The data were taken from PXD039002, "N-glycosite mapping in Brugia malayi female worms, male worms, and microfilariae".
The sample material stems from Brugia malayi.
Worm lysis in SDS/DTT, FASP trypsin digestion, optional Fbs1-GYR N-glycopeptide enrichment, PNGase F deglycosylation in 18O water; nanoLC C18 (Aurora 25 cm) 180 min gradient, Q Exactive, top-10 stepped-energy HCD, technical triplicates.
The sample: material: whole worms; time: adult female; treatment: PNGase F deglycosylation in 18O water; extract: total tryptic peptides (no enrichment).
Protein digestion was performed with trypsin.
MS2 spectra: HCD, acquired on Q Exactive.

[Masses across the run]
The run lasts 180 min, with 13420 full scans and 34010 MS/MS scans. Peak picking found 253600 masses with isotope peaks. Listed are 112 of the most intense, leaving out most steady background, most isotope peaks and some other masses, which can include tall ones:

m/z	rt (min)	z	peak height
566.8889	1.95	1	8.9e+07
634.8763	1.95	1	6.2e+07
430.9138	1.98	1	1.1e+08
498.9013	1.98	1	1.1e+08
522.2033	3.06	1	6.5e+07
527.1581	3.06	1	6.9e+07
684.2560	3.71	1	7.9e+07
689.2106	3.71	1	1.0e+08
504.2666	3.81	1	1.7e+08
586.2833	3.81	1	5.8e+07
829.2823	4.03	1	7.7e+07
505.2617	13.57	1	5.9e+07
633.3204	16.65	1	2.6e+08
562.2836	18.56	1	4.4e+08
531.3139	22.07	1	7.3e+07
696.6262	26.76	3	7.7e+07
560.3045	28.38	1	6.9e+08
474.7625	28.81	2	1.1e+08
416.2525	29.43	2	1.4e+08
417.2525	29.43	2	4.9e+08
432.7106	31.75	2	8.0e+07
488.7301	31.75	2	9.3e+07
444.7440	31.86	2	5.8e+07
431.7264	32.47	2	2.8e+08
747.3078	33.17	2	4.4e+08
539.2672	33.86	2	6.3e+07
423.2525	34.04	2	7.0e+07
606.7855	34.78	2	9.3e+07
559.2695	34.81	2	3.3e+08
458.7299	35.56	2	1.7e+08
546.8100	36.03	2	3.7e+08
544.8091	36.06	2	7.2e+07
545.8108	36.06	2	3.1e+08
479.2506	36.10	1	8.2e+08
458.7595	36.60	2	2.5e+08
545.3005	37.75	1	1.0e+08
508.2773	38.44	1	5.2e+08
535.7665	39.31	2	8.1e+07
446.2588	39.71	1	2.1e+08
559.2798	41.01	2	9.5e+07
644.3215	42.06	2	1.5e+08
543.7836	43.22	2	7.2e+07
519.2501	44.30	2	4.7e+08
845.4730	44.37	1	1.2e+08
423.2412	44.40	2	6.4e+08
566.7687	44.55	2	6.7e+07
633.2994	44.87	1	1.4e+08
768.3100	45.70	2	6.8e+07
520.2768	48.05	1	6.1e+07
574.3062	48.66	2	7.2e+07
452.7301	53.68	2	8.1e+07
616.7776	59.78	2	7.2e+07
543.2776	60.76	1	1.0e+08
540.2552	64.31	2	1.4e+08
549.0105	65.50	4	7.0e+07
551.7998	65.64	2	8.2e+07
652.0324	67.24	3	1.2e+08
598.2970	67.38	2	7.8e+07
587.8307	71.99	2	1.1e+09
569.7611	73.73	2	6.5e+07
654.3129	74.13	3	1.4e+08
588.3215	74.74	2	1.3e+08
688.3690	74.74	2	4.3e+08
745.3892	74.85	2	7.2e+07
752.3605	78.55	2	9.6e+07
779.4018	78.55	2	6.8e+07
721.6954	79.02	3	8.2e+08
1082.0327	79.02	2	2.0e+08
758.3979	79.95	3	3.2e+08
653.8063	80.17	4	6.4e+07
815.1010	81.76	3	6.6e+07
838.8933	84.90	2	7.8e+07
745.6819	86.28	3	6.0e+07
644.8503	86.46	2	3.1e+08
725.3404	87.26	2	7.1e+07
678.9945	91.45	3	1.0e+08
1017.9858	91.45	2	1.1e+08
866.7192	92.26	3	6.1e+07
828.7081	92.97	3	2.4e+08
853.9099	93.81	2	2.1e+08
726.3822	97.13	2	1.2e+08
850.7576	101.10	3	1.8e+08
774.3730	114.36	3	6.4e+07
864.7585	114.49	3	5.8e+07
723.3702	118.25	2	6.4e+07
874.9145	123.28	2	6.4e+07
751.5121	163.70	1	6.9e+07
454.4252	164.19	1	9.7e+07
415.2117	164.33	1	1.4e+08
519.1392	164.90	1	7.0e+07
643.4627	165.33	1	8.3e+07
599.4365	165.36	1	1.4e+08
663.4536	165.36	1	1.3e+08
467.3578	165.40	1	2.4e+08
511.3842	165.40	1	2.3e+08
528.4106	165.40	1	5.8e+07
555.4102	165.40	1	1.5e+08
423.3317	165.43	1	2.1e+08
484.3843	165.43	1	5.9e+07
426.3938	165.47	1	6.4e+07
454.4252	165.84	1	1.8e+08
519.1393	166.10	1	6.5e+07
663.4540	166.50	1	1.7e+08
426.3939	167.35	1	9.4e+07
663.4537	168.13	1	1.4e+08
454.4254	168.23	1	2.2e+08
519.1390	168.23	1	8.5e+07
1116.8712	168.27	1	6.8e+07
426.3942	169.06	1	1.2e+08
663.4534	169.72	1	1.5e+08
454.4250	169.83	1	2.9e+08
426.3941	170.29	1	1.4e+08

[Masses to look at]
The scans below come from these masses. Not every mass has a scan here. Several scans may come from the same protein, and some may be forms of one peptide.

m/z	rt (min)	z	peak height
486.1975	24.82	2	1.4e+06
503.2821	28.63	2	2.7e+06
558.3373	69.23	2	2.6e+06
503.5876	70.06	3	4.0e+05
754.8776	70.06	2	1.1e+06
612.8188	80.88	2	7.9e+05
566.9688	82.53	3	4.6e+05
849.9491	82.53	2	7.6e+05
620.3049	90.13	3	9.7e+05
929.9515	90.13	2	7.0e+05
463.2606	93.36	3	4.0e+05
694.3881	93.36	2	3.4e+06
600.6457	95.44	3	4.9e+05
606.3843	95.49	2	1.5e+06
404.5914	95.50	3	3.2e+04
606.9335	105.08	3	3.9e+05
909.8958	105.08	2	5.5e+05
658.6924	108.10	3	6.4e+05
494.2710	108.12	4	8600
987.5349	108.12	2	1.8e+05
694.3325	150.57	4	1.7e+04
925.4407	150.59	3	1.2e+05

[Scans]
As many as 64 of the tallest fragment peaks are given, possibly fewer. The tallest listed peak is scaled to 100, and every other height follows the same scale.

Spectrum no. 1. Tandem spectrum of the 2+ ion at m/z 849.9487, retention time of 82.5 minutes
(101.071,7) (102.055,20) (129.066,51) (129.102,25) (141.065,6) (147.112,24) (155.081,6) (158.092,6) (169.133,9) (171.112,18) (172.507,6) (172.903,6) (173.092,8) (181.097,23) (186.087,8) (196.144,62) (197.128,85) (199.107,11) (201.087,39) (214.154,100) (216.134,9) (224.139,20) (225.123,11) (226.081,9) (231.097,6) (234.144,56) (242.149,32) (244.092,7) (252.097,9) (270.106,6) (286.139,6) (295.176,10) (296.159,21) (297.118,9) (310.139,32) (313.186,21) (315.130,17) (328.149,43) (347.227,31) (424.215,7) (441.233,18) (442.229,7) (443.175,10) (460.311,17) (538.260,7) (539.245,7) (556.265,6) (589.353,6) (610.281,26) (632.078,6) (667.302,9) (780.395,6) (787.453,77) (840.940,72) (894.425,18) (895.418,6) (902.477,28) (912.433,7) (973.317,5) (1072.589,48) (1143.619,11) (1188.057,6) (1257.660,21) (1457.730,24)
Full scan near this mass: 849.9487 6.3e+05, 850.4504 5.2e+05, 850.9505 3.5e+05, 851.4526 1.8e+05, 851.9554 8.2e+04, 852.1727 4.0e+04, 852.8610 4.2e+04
Annotation:
214.15 → a2
787.45 → y7
840.94 → prec-H2O^2+
234.14 → y2
129.07 → internal-AG
1072.59 → y10
328.15 → internal-PTE
201.09 → internal-AE
242.15 → b2
310.14 → internal-PTE-H2O
347.23 → y3
902.48 → y8
610.28 → b6-NH3
129.10 → y1-H2O
147.11 → y1
1457.73 → y14
181.10 → internal-PT-H2O
1257.66 → y12
296.16 → b3-NH3
313.19 → b3
102.06 → E immonium
224.14 → b2-H2O
894.43 → b9-H2O
441.23 → internal-PTEI
171.11 → internal-GL
460.31 → y4
315.13 → internal-AEN
225.12 → b2-NH3
199.11 → internal-PT
1143.62 → y11
295.18 → b3-H2O
443.18 → internal-DPTE
216.13 → y2-H2O
667.30 → b7-NH3
297.12 → internal-AEN-H2O
226.08 → internal-EN-H2O
186.09 → internal-NA
173.09 → internal-AE-CO
442.23 → b4
912.43 → b9
101.07 → a1
244.09 → internal-EN
538.26 → b5-H2O
424.22 → b4-H2O
539.25 → b5-NH3
286.14 → internal-GLD
895.42 → b9-NH3
231.10 → internal-TE
158.09 → internal-NA-CO
556.27 → b5
589.35 → y5
780.40 → b8-NH3
Proposed peptide: QIAENAGLDPTEILSK (almost certain, 99%)
From: T-complex protein 1 subunit theta (bma-cct-8, A0A0J9Y538)

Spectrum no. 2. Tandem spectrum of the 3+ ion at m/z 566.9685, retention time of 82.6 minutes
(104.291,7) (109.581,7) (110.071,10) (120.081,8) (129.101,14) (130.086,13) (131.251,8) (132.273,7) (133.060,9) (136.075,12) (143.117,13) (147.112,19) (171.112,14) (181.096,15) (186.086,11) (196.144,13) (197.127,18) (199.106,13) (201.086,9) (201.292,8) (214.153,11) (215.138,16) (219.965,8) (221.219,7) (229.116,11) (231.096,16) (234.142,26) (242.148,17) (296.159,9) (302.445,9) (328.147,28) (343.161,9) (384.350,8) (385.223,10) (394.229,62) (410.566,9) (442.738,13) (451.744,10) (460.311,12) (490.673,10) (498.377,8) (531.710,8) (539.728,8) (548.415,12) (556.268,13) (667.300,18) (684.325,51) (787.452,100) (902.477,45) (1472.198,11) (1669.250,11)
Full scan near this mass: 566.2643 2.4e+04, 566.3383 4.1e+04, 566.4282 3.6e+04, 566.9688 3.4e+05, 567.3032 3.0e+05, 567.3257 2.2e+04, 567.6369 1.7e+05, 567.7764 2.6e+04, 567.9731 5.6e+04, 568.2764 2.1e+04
The same neutral mass as scan 1, at another charge and at about the same time. Shared peaks include scan 1's b2, b5, y1, y2, y4, y7 and y8.
Annotation:
787.45 → y7
394.23 → y7^2+
684.33 → b7
902.48 → y8
328.15 → internal-PTE
234.14 → y2
147.11 → y1
667.30 → b7-NH3
242.15 → b2
231.10 → internal-TE
181.10 → internal-PT-H2O
129.10 → y1-H2O
171.11 → internal-GL
556.27 → b5
143.12 → internal-GL-CO
199.11 → internal-PT
442.74 → y8-H2O^2+
130.09 → y1-NH3
460.31 → y4
229.12 → internal-LD
214.15 → a2
186.09 → internal-NA
451.74 → y8^2+
385.22 → y7-H2O^2+
296.16 → b3-NH3
201.09 → internal-AE
Proposed peptide: QIAENAGLDPTEILSK (almost certain, 99%)
From: T-complex protein 1 subunit theta (bma-cct-8, A0A0J9Y538)

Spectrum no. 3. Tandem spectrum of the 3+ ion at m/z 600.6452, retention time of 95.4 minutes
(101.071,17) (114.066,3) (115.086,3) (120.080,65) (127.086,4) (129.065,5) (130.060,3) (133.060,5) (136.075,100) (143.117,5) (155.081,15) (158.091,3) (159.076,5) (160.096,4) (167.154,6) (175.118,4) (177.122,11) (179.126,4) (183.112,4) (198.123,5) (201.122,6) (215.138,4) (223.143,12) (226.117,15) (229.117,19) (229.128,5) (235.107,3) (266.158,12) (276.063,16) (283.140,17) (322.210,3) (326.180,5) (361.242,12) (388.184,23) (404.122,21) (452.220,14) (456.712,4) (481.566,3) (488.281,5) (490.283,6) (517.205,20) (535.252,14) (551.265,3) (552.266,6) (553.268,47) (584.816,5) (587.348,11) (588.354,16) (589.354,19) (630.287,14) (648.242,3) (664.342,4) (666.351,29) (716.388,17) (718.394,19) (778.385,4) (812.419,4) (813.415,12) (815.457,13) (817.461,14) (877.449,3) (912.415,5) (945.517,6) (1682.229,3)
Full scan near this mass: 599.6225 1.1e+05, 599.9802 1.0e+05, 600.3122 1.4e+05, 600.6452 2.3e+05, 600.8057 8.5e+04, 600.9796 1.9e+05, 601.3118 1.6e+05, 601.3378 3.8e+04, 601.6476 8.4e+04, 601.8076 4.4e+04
Annotation:
404.12 → b3
517.21 → b4
589.35 → y5 2nd isotope
716.39 → y6
101.07 → Q immonium
276.06 → b2
588.35 → y5 isotope
630.29 → b5
815.46 → y7
587.35 → y5
229.13 → y2-NH3
912.42 → b9
488.28 → y4
584.82 → y12^2+
175.12 → y1
158.09 → y1-NH3
Proposed peptide: DC(+57.02)QLLPGAGAVEVELAR via the M+2 peak (almost certain, 99%)
From: T-complex protein 1 subunit theta (bma-cct-8, A0A0J9Y538)

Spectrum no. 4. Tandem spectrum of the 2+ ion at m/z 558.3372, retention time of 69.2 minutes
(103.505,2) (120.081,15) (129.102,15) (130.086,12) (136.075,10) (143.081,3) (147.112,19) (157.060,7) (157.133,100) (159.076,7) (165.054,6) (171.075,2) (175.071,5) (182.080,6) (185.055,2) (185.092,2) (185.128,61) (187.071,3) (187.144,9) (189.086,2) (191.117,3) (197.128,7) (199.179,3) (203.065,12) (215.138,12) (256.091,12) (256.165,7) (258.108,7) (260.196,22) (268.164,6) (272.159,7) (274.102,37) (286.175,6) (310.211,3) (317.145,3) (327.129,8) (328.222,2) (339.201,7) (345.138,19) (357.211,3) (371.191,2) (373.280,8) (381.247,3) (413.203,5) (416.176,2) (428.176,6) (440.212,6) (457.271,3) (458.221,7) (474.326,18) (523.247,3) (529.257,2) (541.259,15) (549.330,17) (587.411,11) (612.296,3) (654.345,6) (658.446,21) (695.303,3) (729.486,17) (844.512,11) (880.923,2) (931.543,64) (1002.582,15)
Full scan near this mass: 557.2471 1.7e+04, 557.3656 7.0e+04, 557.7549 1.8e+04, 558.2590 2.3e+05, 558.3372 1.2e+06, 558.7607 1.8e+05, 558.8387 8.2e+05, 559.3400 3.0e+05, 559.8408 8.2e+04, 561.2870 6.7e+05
Annotation:
157.13 → a2
931.54 → y9
185.13 → b2
274.10 → internal-ASD
260.20 → y2
658.45 → y6
345.14 → internal-ASDA
147.11 → y1
474.33 → y4
549.33 → prec-H2O^2+
729.49 → y7
1002.58 → y10
129.10 → y1-H2O
256.09 → internal-ASD-H2O
203.07 → internal-SD
130.09 → y1-NH3
215.14 → internal-IT
587.41 → y5
844.51 → y8
187.14 → internal-IT-CO
373.28 → y3
159.08 → internal-AS
272.16 → b3
258.11 → internal-DAA
197.13 → internal-IT-H2O
458.22 → b5
256.17 → internal-AAI
268.16 → internal-AIT-H2O
440.21 → b5-H2O
286.18 → internal-AIT
175.07 → internal-SD-CO
310.21 → internal-ITI-H2O
457.27 → y9-H2O^2+
143.08 → internal-AA
357.21 → internal-AAIT
187.07 → internal-DA
328.22 → internal-ITI
185.06 → internal-SD-H2O
371.19 → internal-DAAI
529.26 → b6
Proposed peptide: LASDAAITILK (almost certain, 99%)
From: T-complex protein 1 subunit theta (bma-cct-8, A0A0J9Y538)

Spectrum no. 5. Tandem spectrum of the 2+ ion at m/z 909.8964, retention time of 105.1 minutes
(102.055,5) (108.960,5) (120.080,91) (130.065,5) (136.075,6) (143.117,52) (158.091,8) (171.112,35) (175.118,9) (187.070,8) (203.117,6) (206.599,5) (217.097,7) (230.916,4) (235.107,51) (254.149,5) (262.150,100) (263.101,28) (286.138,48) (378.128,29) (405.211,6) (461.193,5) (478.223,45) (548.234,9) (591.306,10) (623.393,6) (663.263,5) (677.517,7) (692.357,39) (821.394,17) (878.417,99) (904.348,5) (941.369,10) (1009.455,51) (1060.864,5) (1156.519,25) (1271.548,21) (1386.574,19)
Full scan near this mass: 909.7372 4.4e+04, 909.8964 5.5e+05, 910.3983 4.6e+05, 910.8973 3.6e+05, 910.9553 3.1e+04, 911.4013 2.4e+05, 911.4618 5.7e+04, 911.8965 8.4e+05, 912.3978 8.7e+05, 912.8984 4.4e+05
Annotation:
262.15 → y2
878.42 → y8
120.08 → F immonium
143.12 → a2
1009.46 → y9
235.11 → internal-DF-CO
286.14 → b3
478.22 → y4
692.36 → y6
171.11 → b2
378.13 → internal-DFD
263.10 → internal-DF
1156.52 → y10
1271.55 → y11
1386.57 → y12
821.39 → y7
591.31 → y5
941.37 → b8
175.12 → y1
548.23 → b5
187.07 → internal-GE
158.09 → y1-NH3
461.19 → y4-NH3
663.26 → b6
102.06 → E immonium
Proposed peptide: GLDFDDFMGETITDSR (almost certain, 99%)
From: Bm2684 (bma-ttr-5.1, A0A0K0J707)

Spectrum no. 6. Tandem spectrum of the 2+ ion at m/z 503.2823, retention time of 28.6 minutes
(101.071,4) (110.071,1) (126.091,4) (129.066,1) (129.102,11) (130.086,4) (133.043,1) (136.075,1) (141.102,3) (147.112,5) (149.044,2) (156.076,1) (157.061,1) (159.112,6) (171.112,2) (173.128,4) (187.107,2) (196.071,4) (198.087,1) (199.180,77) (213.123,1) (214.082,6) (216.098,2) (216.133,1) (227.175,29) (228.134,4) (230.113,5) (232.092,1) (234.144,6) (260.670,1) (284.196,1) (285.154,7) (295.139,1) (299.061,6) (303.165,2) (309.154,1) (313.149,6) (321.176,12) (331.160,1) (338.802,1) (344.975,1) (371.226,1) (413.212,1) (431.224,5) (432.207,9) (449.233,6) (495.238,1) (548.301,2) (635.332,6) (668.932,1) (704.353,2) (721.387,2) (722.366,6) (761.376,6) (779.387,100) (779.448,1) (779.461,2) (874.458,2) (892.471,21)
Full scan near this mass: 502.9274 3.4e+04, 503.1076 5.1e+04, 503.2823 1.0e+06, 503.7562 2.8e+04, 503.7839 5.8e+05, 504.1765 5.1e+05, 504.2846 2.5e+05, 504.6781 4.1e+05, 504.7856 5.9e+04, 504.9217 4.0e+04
Annotation:
779.39 → y8
199.18 → a2
227.18 → b2
892.47 → y9
321.18 → y3
129.10 → y1-H2O
432.21 → y4-NH3
761.38 → y8-H2O
722.37 → y7
214.08 → internal-GSS-H2O
449.23 → y4
635.33 → y6
234.14 → y2
159.11 → internal-SV-CO
147.11 → y1
431.22 → y4-H2O
130.09 → y1-NH3
101.07 → Q immonium
228.13 → internal-VQ
187.11 → internal-SV
171.11 → internal-LG
303.17 → y3-H2O
874.46 → y9-H2O
216.10 → internal-QS
548.30 → y5
704.35 → y7-H2O
232.09 → internal-GSS
284.20 → b3
331.16 → internal-GSSV
216.13 → y2-H2O
198.09 → internal-QS-H2O
371.23 → b4
Proposed peptide: ILGSSVQSSK (almost certain, 99%)
From: T-complex protein 1 subunit theta (bma-cct-8, A0A0J9Y538)

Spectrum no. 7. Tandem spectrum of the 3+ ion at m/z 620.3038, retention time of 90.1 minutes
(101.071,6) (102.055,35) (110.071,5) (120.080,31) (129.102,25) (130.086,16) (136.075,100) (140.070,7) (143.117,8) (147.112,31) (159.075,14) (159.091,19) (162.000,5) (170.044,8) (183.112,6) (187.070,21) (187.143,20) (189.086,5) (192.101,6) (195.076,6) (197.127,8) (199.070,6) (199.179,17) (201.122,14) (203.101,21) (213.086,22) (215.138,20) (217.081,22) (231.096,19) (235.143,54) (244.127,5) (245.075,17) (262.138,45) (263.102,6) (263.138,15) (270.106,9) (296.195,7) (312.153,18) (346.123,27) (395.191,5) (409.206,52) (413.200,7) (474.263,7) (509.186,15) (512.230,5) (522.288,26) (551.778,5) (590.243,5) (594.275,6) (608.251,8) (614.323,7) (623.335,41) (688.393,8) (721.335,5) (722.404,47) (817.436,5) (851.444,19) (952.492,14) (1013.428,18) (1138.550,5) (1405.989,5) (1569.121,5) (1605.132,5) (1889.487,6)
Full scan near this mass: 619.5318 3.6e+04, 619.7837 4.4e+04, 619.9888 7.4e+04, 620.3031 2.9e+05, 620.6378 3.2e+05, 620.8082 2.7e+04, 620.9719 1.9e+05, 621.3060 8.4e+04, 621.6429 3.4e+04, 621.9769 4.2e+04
Annotation:
136.08 → Y immonium
235.14 → a2
409.21 → y3
722.40 → y6
262.14 → y2
623.34 → y5
102.06 → E immonium
147.11 → y1
120.08 → F immonium
346.12 → internal-TDE
522.29 → y4
129.10 → y1-H2O
217.08 → internal-TD
213.09 → internal-ET-H2O
187.07 → internal-GE
203.10 → internal-ET-CO
215.14 → internal-TI
187.14 → internal-TI-CO
231.10 → internal-ET
851.44 → y7
245.08 → internal-DE
130.09 → y1-NH3
509.19 → internal-YTDE
263.14 → b2
201.12 → internal-VT
952.49 → y8
159.08 → internal-GE-CO
197.13 → internal-TI-H2O
608.25 → b5
199.07 → internal-TD-H2O
183.11 → internal-VT-H2O
263.10 → internal-FD
1138.55 → y10
244.13 → y2-H2O
189.09 → internal-TD-CO
721.34 → b6
590.24 → b5-H2O
Proposed peptide: VYTDEIGETEVTIFDK (almost certain, 99%)
From: T-complex protein 1 subunit theta (bma-cct-8, A0A0J9Y538)

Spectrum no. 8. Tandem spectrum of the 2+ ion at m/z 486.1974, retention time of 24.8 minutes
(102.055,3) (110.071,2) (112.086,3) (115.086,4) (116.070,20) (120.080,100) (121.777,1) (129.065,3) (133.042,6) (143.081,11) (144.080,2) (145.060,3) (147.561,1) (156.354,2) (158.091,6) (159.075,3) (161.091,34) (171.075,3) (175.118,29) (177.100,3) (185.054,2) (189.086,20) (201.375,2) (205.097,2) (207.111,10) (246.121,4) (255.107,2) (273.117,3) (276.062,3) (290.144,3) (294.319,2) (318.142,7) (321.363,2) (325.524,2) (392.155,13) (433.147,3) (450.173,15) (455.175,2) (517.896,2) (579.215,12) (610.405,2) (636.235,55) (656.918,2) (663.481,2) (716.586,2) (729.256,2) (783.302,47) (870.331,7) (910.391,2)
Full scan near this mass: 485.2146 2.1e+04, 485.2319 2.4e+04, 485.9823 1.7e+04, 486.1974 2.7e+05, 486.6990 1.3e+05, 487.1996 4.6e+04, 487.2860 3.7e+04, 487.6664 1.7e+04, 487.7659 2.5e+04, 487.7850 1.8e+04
Annotation:
120.08 → F immonium
636.24 → y5
783.30 → y6
161.09 → a2
175.12 → y1
189.09 → b2
450.17 → y3
392.16 → y6^2+
579.22 → y4
870.33 → y7
318.14 → b3-H2O
133.04 → C(cam) immonium
158.09 → y1-NH3
177.10 → internal-FG-CO
102.06 → E immonium
171.08 → b2-H2O
276.06 → internal-C(+57.02)D
273.12 → y2-NH3
112.09 → R-NH3 immonium
290.14 → y2
433.15 → y3-NH3
205.10 → internal-FG
Proposed peptide: TSFGEC(+57.02)DR (almost certain, 99%)
From: T-complex protein 1 subunit theta (bma-cct-8, A0A0J9Y538)

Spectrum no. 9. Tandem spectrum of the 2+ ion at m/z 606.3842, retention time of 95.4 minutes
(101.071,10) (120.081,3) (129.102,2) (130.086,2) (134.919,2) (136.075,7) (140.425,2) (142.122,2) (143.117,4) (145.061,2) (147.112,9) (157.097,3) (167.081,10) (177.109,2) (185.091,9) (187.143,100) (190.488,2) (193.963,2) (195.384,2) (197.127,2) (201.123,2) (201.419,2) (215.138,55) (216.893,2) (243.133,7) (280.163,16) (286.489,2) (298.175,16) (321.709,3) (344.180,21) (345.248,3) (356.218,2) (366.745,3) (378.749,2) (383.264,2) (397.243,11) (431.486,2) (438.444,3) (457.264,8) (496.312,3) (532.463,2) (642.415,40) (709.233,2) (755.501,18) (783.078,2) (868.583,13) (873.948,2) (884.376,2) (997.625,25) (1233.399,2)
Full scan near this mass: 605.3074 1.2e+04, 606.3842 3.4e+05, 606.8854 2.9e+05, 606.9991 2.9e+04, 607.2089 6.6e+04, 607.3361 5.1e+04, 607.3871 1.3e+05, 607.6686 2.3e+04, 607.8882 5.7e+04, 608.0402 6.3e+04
Annotation:
187.14 → a2
215.14 → b2
642.42 → y6
997.63 → y9
344.18 → b3
755.50 → y7
280.16 → internal-LPS-H2O
298.18 → internal-LPS
868.58 → y8
397.24 → internal-PSLV
167.08 → internal-PS-H2O
185.09 → internal-PS
147.11 → y1
457.26 → b4
243.13 → internal-LE
496.31 → internal-PSLVV
321.71 → y6^2+
345.25 → y3
157.10 → internal-PS-CO
201.12 → internal-SL
130.09 → y1-NH3
197.13 → b2-H2O
356.22 → internal-LEI
129.10 → y1-H2O
Proposed peptide: TLEILPSLVVK (almost certain, 99%)
From: T-complex protein 1 subunit theta (bma-cct-8, A0A0J9Y538)

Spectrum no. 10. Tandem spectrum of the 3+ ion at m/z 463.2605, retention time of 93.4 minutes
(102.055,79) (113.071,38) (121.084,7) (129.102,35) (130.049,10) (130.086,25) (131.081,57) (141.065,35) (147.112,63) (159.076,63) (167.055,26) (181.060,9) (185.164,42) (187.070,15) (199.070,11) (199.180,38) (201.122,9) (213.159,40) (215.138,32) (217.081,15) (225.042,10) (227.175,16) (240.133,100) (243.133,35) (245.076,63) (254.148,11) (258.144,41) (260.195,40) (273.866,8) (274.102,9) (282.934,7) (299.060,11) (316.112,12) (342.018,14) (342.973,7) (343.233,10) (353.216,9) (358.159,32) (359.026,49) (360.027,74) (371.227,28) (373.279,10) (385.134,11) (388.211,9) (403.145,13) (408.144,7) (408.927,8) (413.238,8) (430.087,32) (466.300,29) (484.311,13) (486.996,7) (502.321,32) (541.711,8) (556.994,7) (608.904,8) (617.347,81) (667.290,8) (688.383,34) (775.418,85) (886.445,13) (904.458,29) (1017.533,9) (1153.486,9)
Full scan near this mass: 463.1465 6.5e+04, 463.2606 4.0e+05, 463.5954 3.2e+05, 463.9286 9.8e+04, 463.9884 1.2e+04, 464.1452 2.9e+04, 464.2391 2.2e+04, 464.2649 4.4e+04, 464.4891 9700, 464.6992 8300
Annotation:
240.13 → b3-H2O
775.42 → y7
617.35 → y5
102.06 → E immonium
245.08 → internal-DE
147.11 → y1
159.08 → b2
131.08 → a2
185.16 → internal-VL-CO
258.14 → b3
213.16 → internal-VL
260.20 → y2
199.18 → internal-LL-CO
243.13 → internal-LE
129.10 → y1-H2O
141.07 → b2-H2O
688.38 → y6
358.16 → internal-DEL
215.14 → internal-LE-CO
502.32 → y4
466.30 → b5-H2O
904.46 → y8
371.23 → b4
130.09 → y1-NH3
227.18 → internal-LL
217.08 → internal-ES
187.07 → internal-AD
886.45 → b9
484.31 → b5
403.15 → internal-ESAD
316.11 → internal-ADE
199.07 → internal-ES-H2O
373.28 → y3
343.23 → a4
353.22 → b4-H2O
388.21 → y7^2+
274.10 → internal-SAD
1017.53 → y9
201.12 → internal-TV
Proposed peptide: GTVLLESADELLK (almost certain, 99%)
From: T-complex protein 1 subunit theta (bma-cct-8, A0A0J9Y538)

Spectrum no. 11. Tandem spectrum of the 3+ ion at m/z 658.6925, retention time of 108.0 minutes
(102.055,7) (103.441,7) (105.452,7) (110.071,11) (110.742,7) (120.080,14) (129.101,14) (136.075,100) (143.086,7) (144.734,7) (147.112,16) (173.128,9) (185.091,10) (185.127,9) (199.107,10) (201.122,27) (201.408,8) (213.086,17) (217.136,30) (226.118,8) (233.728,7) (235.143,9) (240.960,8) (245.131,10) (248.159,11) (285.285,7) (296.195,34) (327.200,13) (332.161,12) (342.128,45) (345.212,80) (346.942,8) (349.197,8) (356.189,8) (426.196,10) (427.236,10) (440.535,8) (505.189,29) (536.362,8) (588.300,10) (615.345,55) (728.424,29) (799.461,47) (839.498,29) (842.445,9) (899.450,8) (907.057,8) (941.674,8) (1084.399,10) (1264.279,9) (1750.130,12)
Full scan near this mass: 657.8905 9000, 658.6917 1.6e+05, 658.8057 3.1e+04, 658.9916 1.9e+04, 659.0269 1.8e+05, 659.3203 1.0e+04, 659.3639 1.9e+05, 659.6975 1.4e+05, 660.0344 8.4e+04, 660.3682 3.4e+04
Annotation:
136.08 → Y immonium
345.21 → y3
615.35 → y6
799.46 → y8
342.13 → internal-PDE
296.20 → b3-H2O
217.14 → internal-IM-CO
728.42 → y7
505.19 → internal-PDEY
201.12 → b2
213.09 → internal-PD
147.11 → y1
129.10 → y1-H2O
327.20 → y3-H2O
332.16 → internal-SIM
248.16 → y2
185.09 → internal-PD-CO
199.11 → internal-PT
245.13 → internal-IM
427.24 → b4-H2O
173.13 → a2
185.13 → internal-IA
899.45 → b8
356.19 → internal-AIGN
102.06 → E immonium
Proposed peptide: ISIMIPDEYIAIGNVPTK (highly likely, 90%)
From: Bm2684 (bma-ttr-5.1, A0A0K0J707)

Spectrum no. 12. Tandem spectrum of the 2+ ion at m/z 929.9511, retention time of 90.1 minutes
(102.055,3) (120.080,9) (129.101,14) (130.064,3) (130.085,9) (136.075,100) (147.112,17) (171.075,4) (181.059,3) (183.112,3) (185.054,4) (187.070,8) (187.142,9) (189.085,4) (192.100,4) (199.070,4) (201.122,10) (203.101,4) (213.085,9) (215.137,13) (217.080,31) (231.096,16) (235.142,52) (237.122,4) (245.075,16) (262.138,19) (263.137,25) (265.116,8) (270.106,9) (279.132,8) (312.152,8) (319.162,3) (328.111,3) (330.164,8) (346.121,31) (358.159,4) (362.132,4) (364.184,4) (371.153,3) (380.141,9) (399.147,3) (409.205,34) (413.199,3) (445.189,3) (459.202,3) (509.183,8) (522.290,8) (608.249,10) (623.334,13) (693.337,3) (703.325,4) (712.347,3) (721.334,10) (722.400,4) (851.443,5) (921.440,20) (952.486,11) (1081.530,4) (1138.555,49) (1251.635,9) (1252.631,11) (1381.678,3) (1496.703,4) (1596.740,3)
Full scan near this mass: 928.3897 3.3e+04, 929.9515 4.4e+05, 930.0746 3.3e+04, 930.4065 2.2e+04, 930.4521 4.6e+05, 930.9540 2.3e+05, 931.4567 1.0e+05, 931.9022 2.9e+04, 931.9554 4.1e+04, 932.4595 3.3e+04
The same neutral mass as scan 7, at another charge and at about the same time. Shared peaks include that scan's y2, y3, y4, y5, y6, y7, y8 and y10.
Annotation:
136.08 → Y immonium
235.14 → a2
1138.56 → y10
409.21 → y3
346.12 → internal-TDE
217.08 → internal-TD
263.14 → b2
262.14 → y2
147.11 → y1
231.10 → internal-ET
245.08 → internal-DE
129.10 → y1-H2O
215.14 → internal-TI
623.33 → y5
952.49 → y8
1252.63 → y11 isotope
201.12 → internal-VT
721.33 → b6
608.25 → b5
120.08 → F immonium
213.09 → internal-ET-H2O
187.14 → internal-TI-CO
380.14 → internal-YTD
1251.64 → y11
130.09 → y1-NH3
509.18 → internal-YTDE
187.07 → internal-GE
312.15 → internal-TEV-H2O
330.16 → internal-TEV
265.12 → internal-YT
522.29 → y4
851.44 → y7
203.10 → internal-ET-CO
362.13 → internal-YTD-H2O
364.18 → b3
189.09 → internal-TD-CO
199.07 → internal-TD-H2O
1081.53 → y9
703.33 → b6-H2O
358.16 → internal-DEI
237.12 → internal-YT-CO
722.40 → y6
328.11 → internal-TDE-H2O
459.20 → internal-TDEI
1596.74 → y14
183.11 → internal-VT-H2O
102.06 → E immonium
693.34 → a6
Proposed peptide: VYTDEIGETEVTIFDK (almost certain, 99%)
From: T-complex protein 1 subunit theta (bma-cct-8, A0A0J9Y538)

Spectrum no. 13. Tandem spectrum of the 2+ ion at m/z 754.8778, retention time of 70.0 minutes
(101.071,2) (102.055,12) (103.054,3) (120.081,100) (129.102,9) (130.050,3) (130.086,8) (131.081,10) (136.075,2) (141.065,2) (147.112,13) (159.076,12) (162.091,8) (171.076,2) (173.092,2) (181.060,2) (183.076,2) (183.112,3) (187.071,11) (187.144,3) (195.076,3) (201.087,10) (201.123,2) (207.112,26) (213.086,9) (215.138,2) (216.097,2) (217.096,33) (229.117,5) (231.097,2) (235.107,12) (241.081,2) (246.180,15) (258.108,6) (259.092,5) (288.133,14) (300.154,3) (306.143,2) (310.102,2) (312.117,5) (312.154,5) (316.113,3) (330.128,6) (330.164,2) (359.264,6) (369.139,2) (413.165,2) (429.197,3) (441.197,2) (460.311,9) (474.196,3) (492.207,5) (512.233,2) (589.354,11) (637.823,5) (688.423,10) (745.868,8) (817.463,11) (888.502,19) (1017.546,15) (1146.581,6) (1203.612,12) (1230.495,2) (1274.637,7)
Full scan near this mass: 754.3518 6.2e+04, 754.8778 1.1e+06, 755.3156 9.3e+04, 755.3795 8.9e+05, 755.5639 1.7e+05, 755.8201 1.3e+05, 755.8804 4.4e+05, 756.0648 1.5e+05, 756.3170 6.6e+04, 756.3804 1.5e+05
Annotation:
120.08 → F immonium
217.10 → b2-H2O
207.11 → a2
888.50 → y8
1017.55 → y9
246.18 → y2
288.13 → b3-H2O
147.11 → y1
235.11 → b2
102.06 → E immonium
1203.61 → y11
159.08 → internal-SA
187.07 → internal-GE
817.46 → y7
589.35 → y5
201.09 → internal-EA
131.08 → internal-SA-CO
688.42 → y6
460.31 → y4
213.09 → internal-ET-H2O
129.10 → y1-H2O
130.09 → y1-NH3
745.87 → prec-H2O^2+
1274.64 → y12
258.11 → internal-AGE
330.13 → internal-EEA
359.26 → y3
1146.58 → y10
492.21 → b5
259.09 → internal-EE
637.82 → y12^2+
229.12 → internal-EV
312.15 → internal-VET-H2O
312.12 → internal-EEA-H2O
187.14 → internal-TI-CO
316.11 → internal-GEE
429.20 → internal-EAEV
474.20 → b5-H2O
300.15 → internal-AEV
330.16 → internal-VET
141.07 → internal-SA-H2O
215.14 → internal-TI
173.09 → internal-EA-CO
241.08 → internal-EE-H2O
231.10 → internal-ET
216.10 → internal-SAG
183.08 → internal-EA-H2O
306.14 → b3
201.12 → internal-EV-CO
Proposed peptide: FSAGEEAEVETIVK (almost certain, 99%)
From: T-complex protein 1 subunit theta (bma-cct-8, A0A0J9Y538)

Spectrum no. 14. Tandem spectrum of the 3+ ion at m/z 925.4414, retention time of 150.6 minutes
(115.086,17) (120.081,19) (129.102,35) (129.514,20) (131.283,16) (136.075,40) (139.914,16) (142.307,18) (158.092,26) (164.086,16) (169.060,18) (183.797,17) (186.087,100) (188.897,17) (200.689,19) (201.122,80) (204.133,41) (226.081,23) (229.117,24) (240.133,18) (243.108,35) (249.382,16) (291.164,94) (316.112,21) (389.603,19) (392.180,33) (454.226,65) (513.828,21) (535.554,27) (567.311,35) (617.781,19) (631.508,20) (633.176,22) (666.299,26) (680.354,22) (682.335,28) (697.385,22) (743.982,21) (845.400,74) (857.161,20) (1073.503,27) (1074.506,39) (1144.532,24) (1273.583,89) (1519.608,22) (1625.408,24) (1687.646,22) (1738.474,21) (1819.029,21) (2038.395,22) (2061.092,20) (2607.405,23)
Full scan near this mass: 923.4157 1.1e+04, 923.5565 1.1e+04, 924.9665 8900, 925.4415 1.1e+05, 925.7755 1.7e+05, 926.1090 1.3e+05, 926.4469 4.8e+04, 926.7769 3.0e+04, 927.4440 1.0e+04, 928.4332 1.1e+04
Annotation:
186.09 → b2
291.16 → y3
1273.58 → y11
201.12 → internal-LS
845.40 → y7
454.23 → y4
204.13 → y2
136.08 → Y immonium
129.10 → y1-H2O
567.31 → y5
243.11 → b3
392.18 → internal-DIY
682.34 → y6
1073.50 → y9
158.09 → a2
1144.53 → y10
229.12 → internal-ID
226.08 → b3-NH3
697.39 → b7
680.35 → b7-NH3
316.11 → internal-EAD
169.06 → b2-NH3
Proposed peptide: NAGIDLLSGDIM(+15.99)DAVEADIYDLYSGK (highly likely, 90%)
From: T-complex protein 1 subunit theta (bma-cct-8, A0A0J9Y538)

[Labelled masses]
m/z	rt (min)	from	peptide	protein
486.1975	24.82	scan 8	TSFGEC(+57.02)DR	bma-cct-8
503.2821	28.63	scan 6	ILGSSVQSSK	bma-cct-8
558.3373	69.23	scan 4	LASDAAITILK	bma-cct-8
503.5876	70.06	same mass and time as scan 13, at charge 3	FSAGEEAEVETIVK	bma-cct-8
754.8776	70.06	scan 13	FSAGEEAEVETIVK	bma-cct-8
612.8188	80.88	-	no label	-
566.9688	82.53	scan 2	QIAENAGLDPTEILSK	bma-cct-8
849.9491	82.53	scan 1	QIAENAGLDPTEILSK	bma-cct-8
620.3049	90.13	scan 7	VYTDEIGETEVTIFDK	bma-cct-8
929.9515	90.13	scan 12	VYTDEIGETEVTIFDK	bma-cct-8
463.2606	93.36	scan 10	GTVLLESADELLK	bma-cct-8
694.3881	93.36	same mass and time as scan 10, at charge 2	GTVLLESADELLK	bma-cct-8
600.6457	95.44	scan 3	DC(+57.02)QLLPGAGAVEVELAR via the M+2 peak	bma-cct-8
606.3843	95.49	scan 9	TLEILPSLVVK	bma-cct-8
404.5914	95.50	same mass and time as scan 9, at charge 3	TLEILPSLVVK	bma-cct-8
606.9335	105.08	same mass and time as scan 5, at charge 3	GLDFDDFMGETITDSR	bma-ttr-5.1
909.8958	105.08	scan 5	GLDFDDFMGETITDSR	bma-ttr-5.1
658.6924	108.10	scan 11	ISIMIPDEYIAIGNVPTK	bma-ttr-5.1
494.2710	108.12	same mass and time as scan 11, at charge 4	ISIMIPDEYIAIGNVPTK	bma-ttr-5.1
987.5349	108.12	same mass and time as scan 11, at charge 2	ISIMIPDEYIAIGNVPTK	bma-ttr-5.1
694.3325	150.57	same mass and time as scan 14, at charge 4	NAGIDLLSGDIM(+15.99)DAVEADIYDLYSGK	bma-cct-8
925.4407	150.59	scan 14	NAGIDLLSGDIM(+15.99)DAVEADIYDLYSGK	bma-cct-8

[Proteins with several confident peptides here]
- Scans 1, 2, 3, 4, 6, 7, 8, 9, 10, 12, 13 and 14: 10 peptides of T-complex protein 1 subunit theta (bma-cct-8, A0A0J9Y538). These scans cover residues 138-148, 207-216, 255-281, 342-365, 405-421, 451-466, 477-502 and 508-518 of its 546 residues.
- Scans 5 and 11: 2 peptides of Bm2684 (bma-ttr-5.1, A0A0K0J707). These scans cover residues 56-71 and 107-124 of its 146 residues.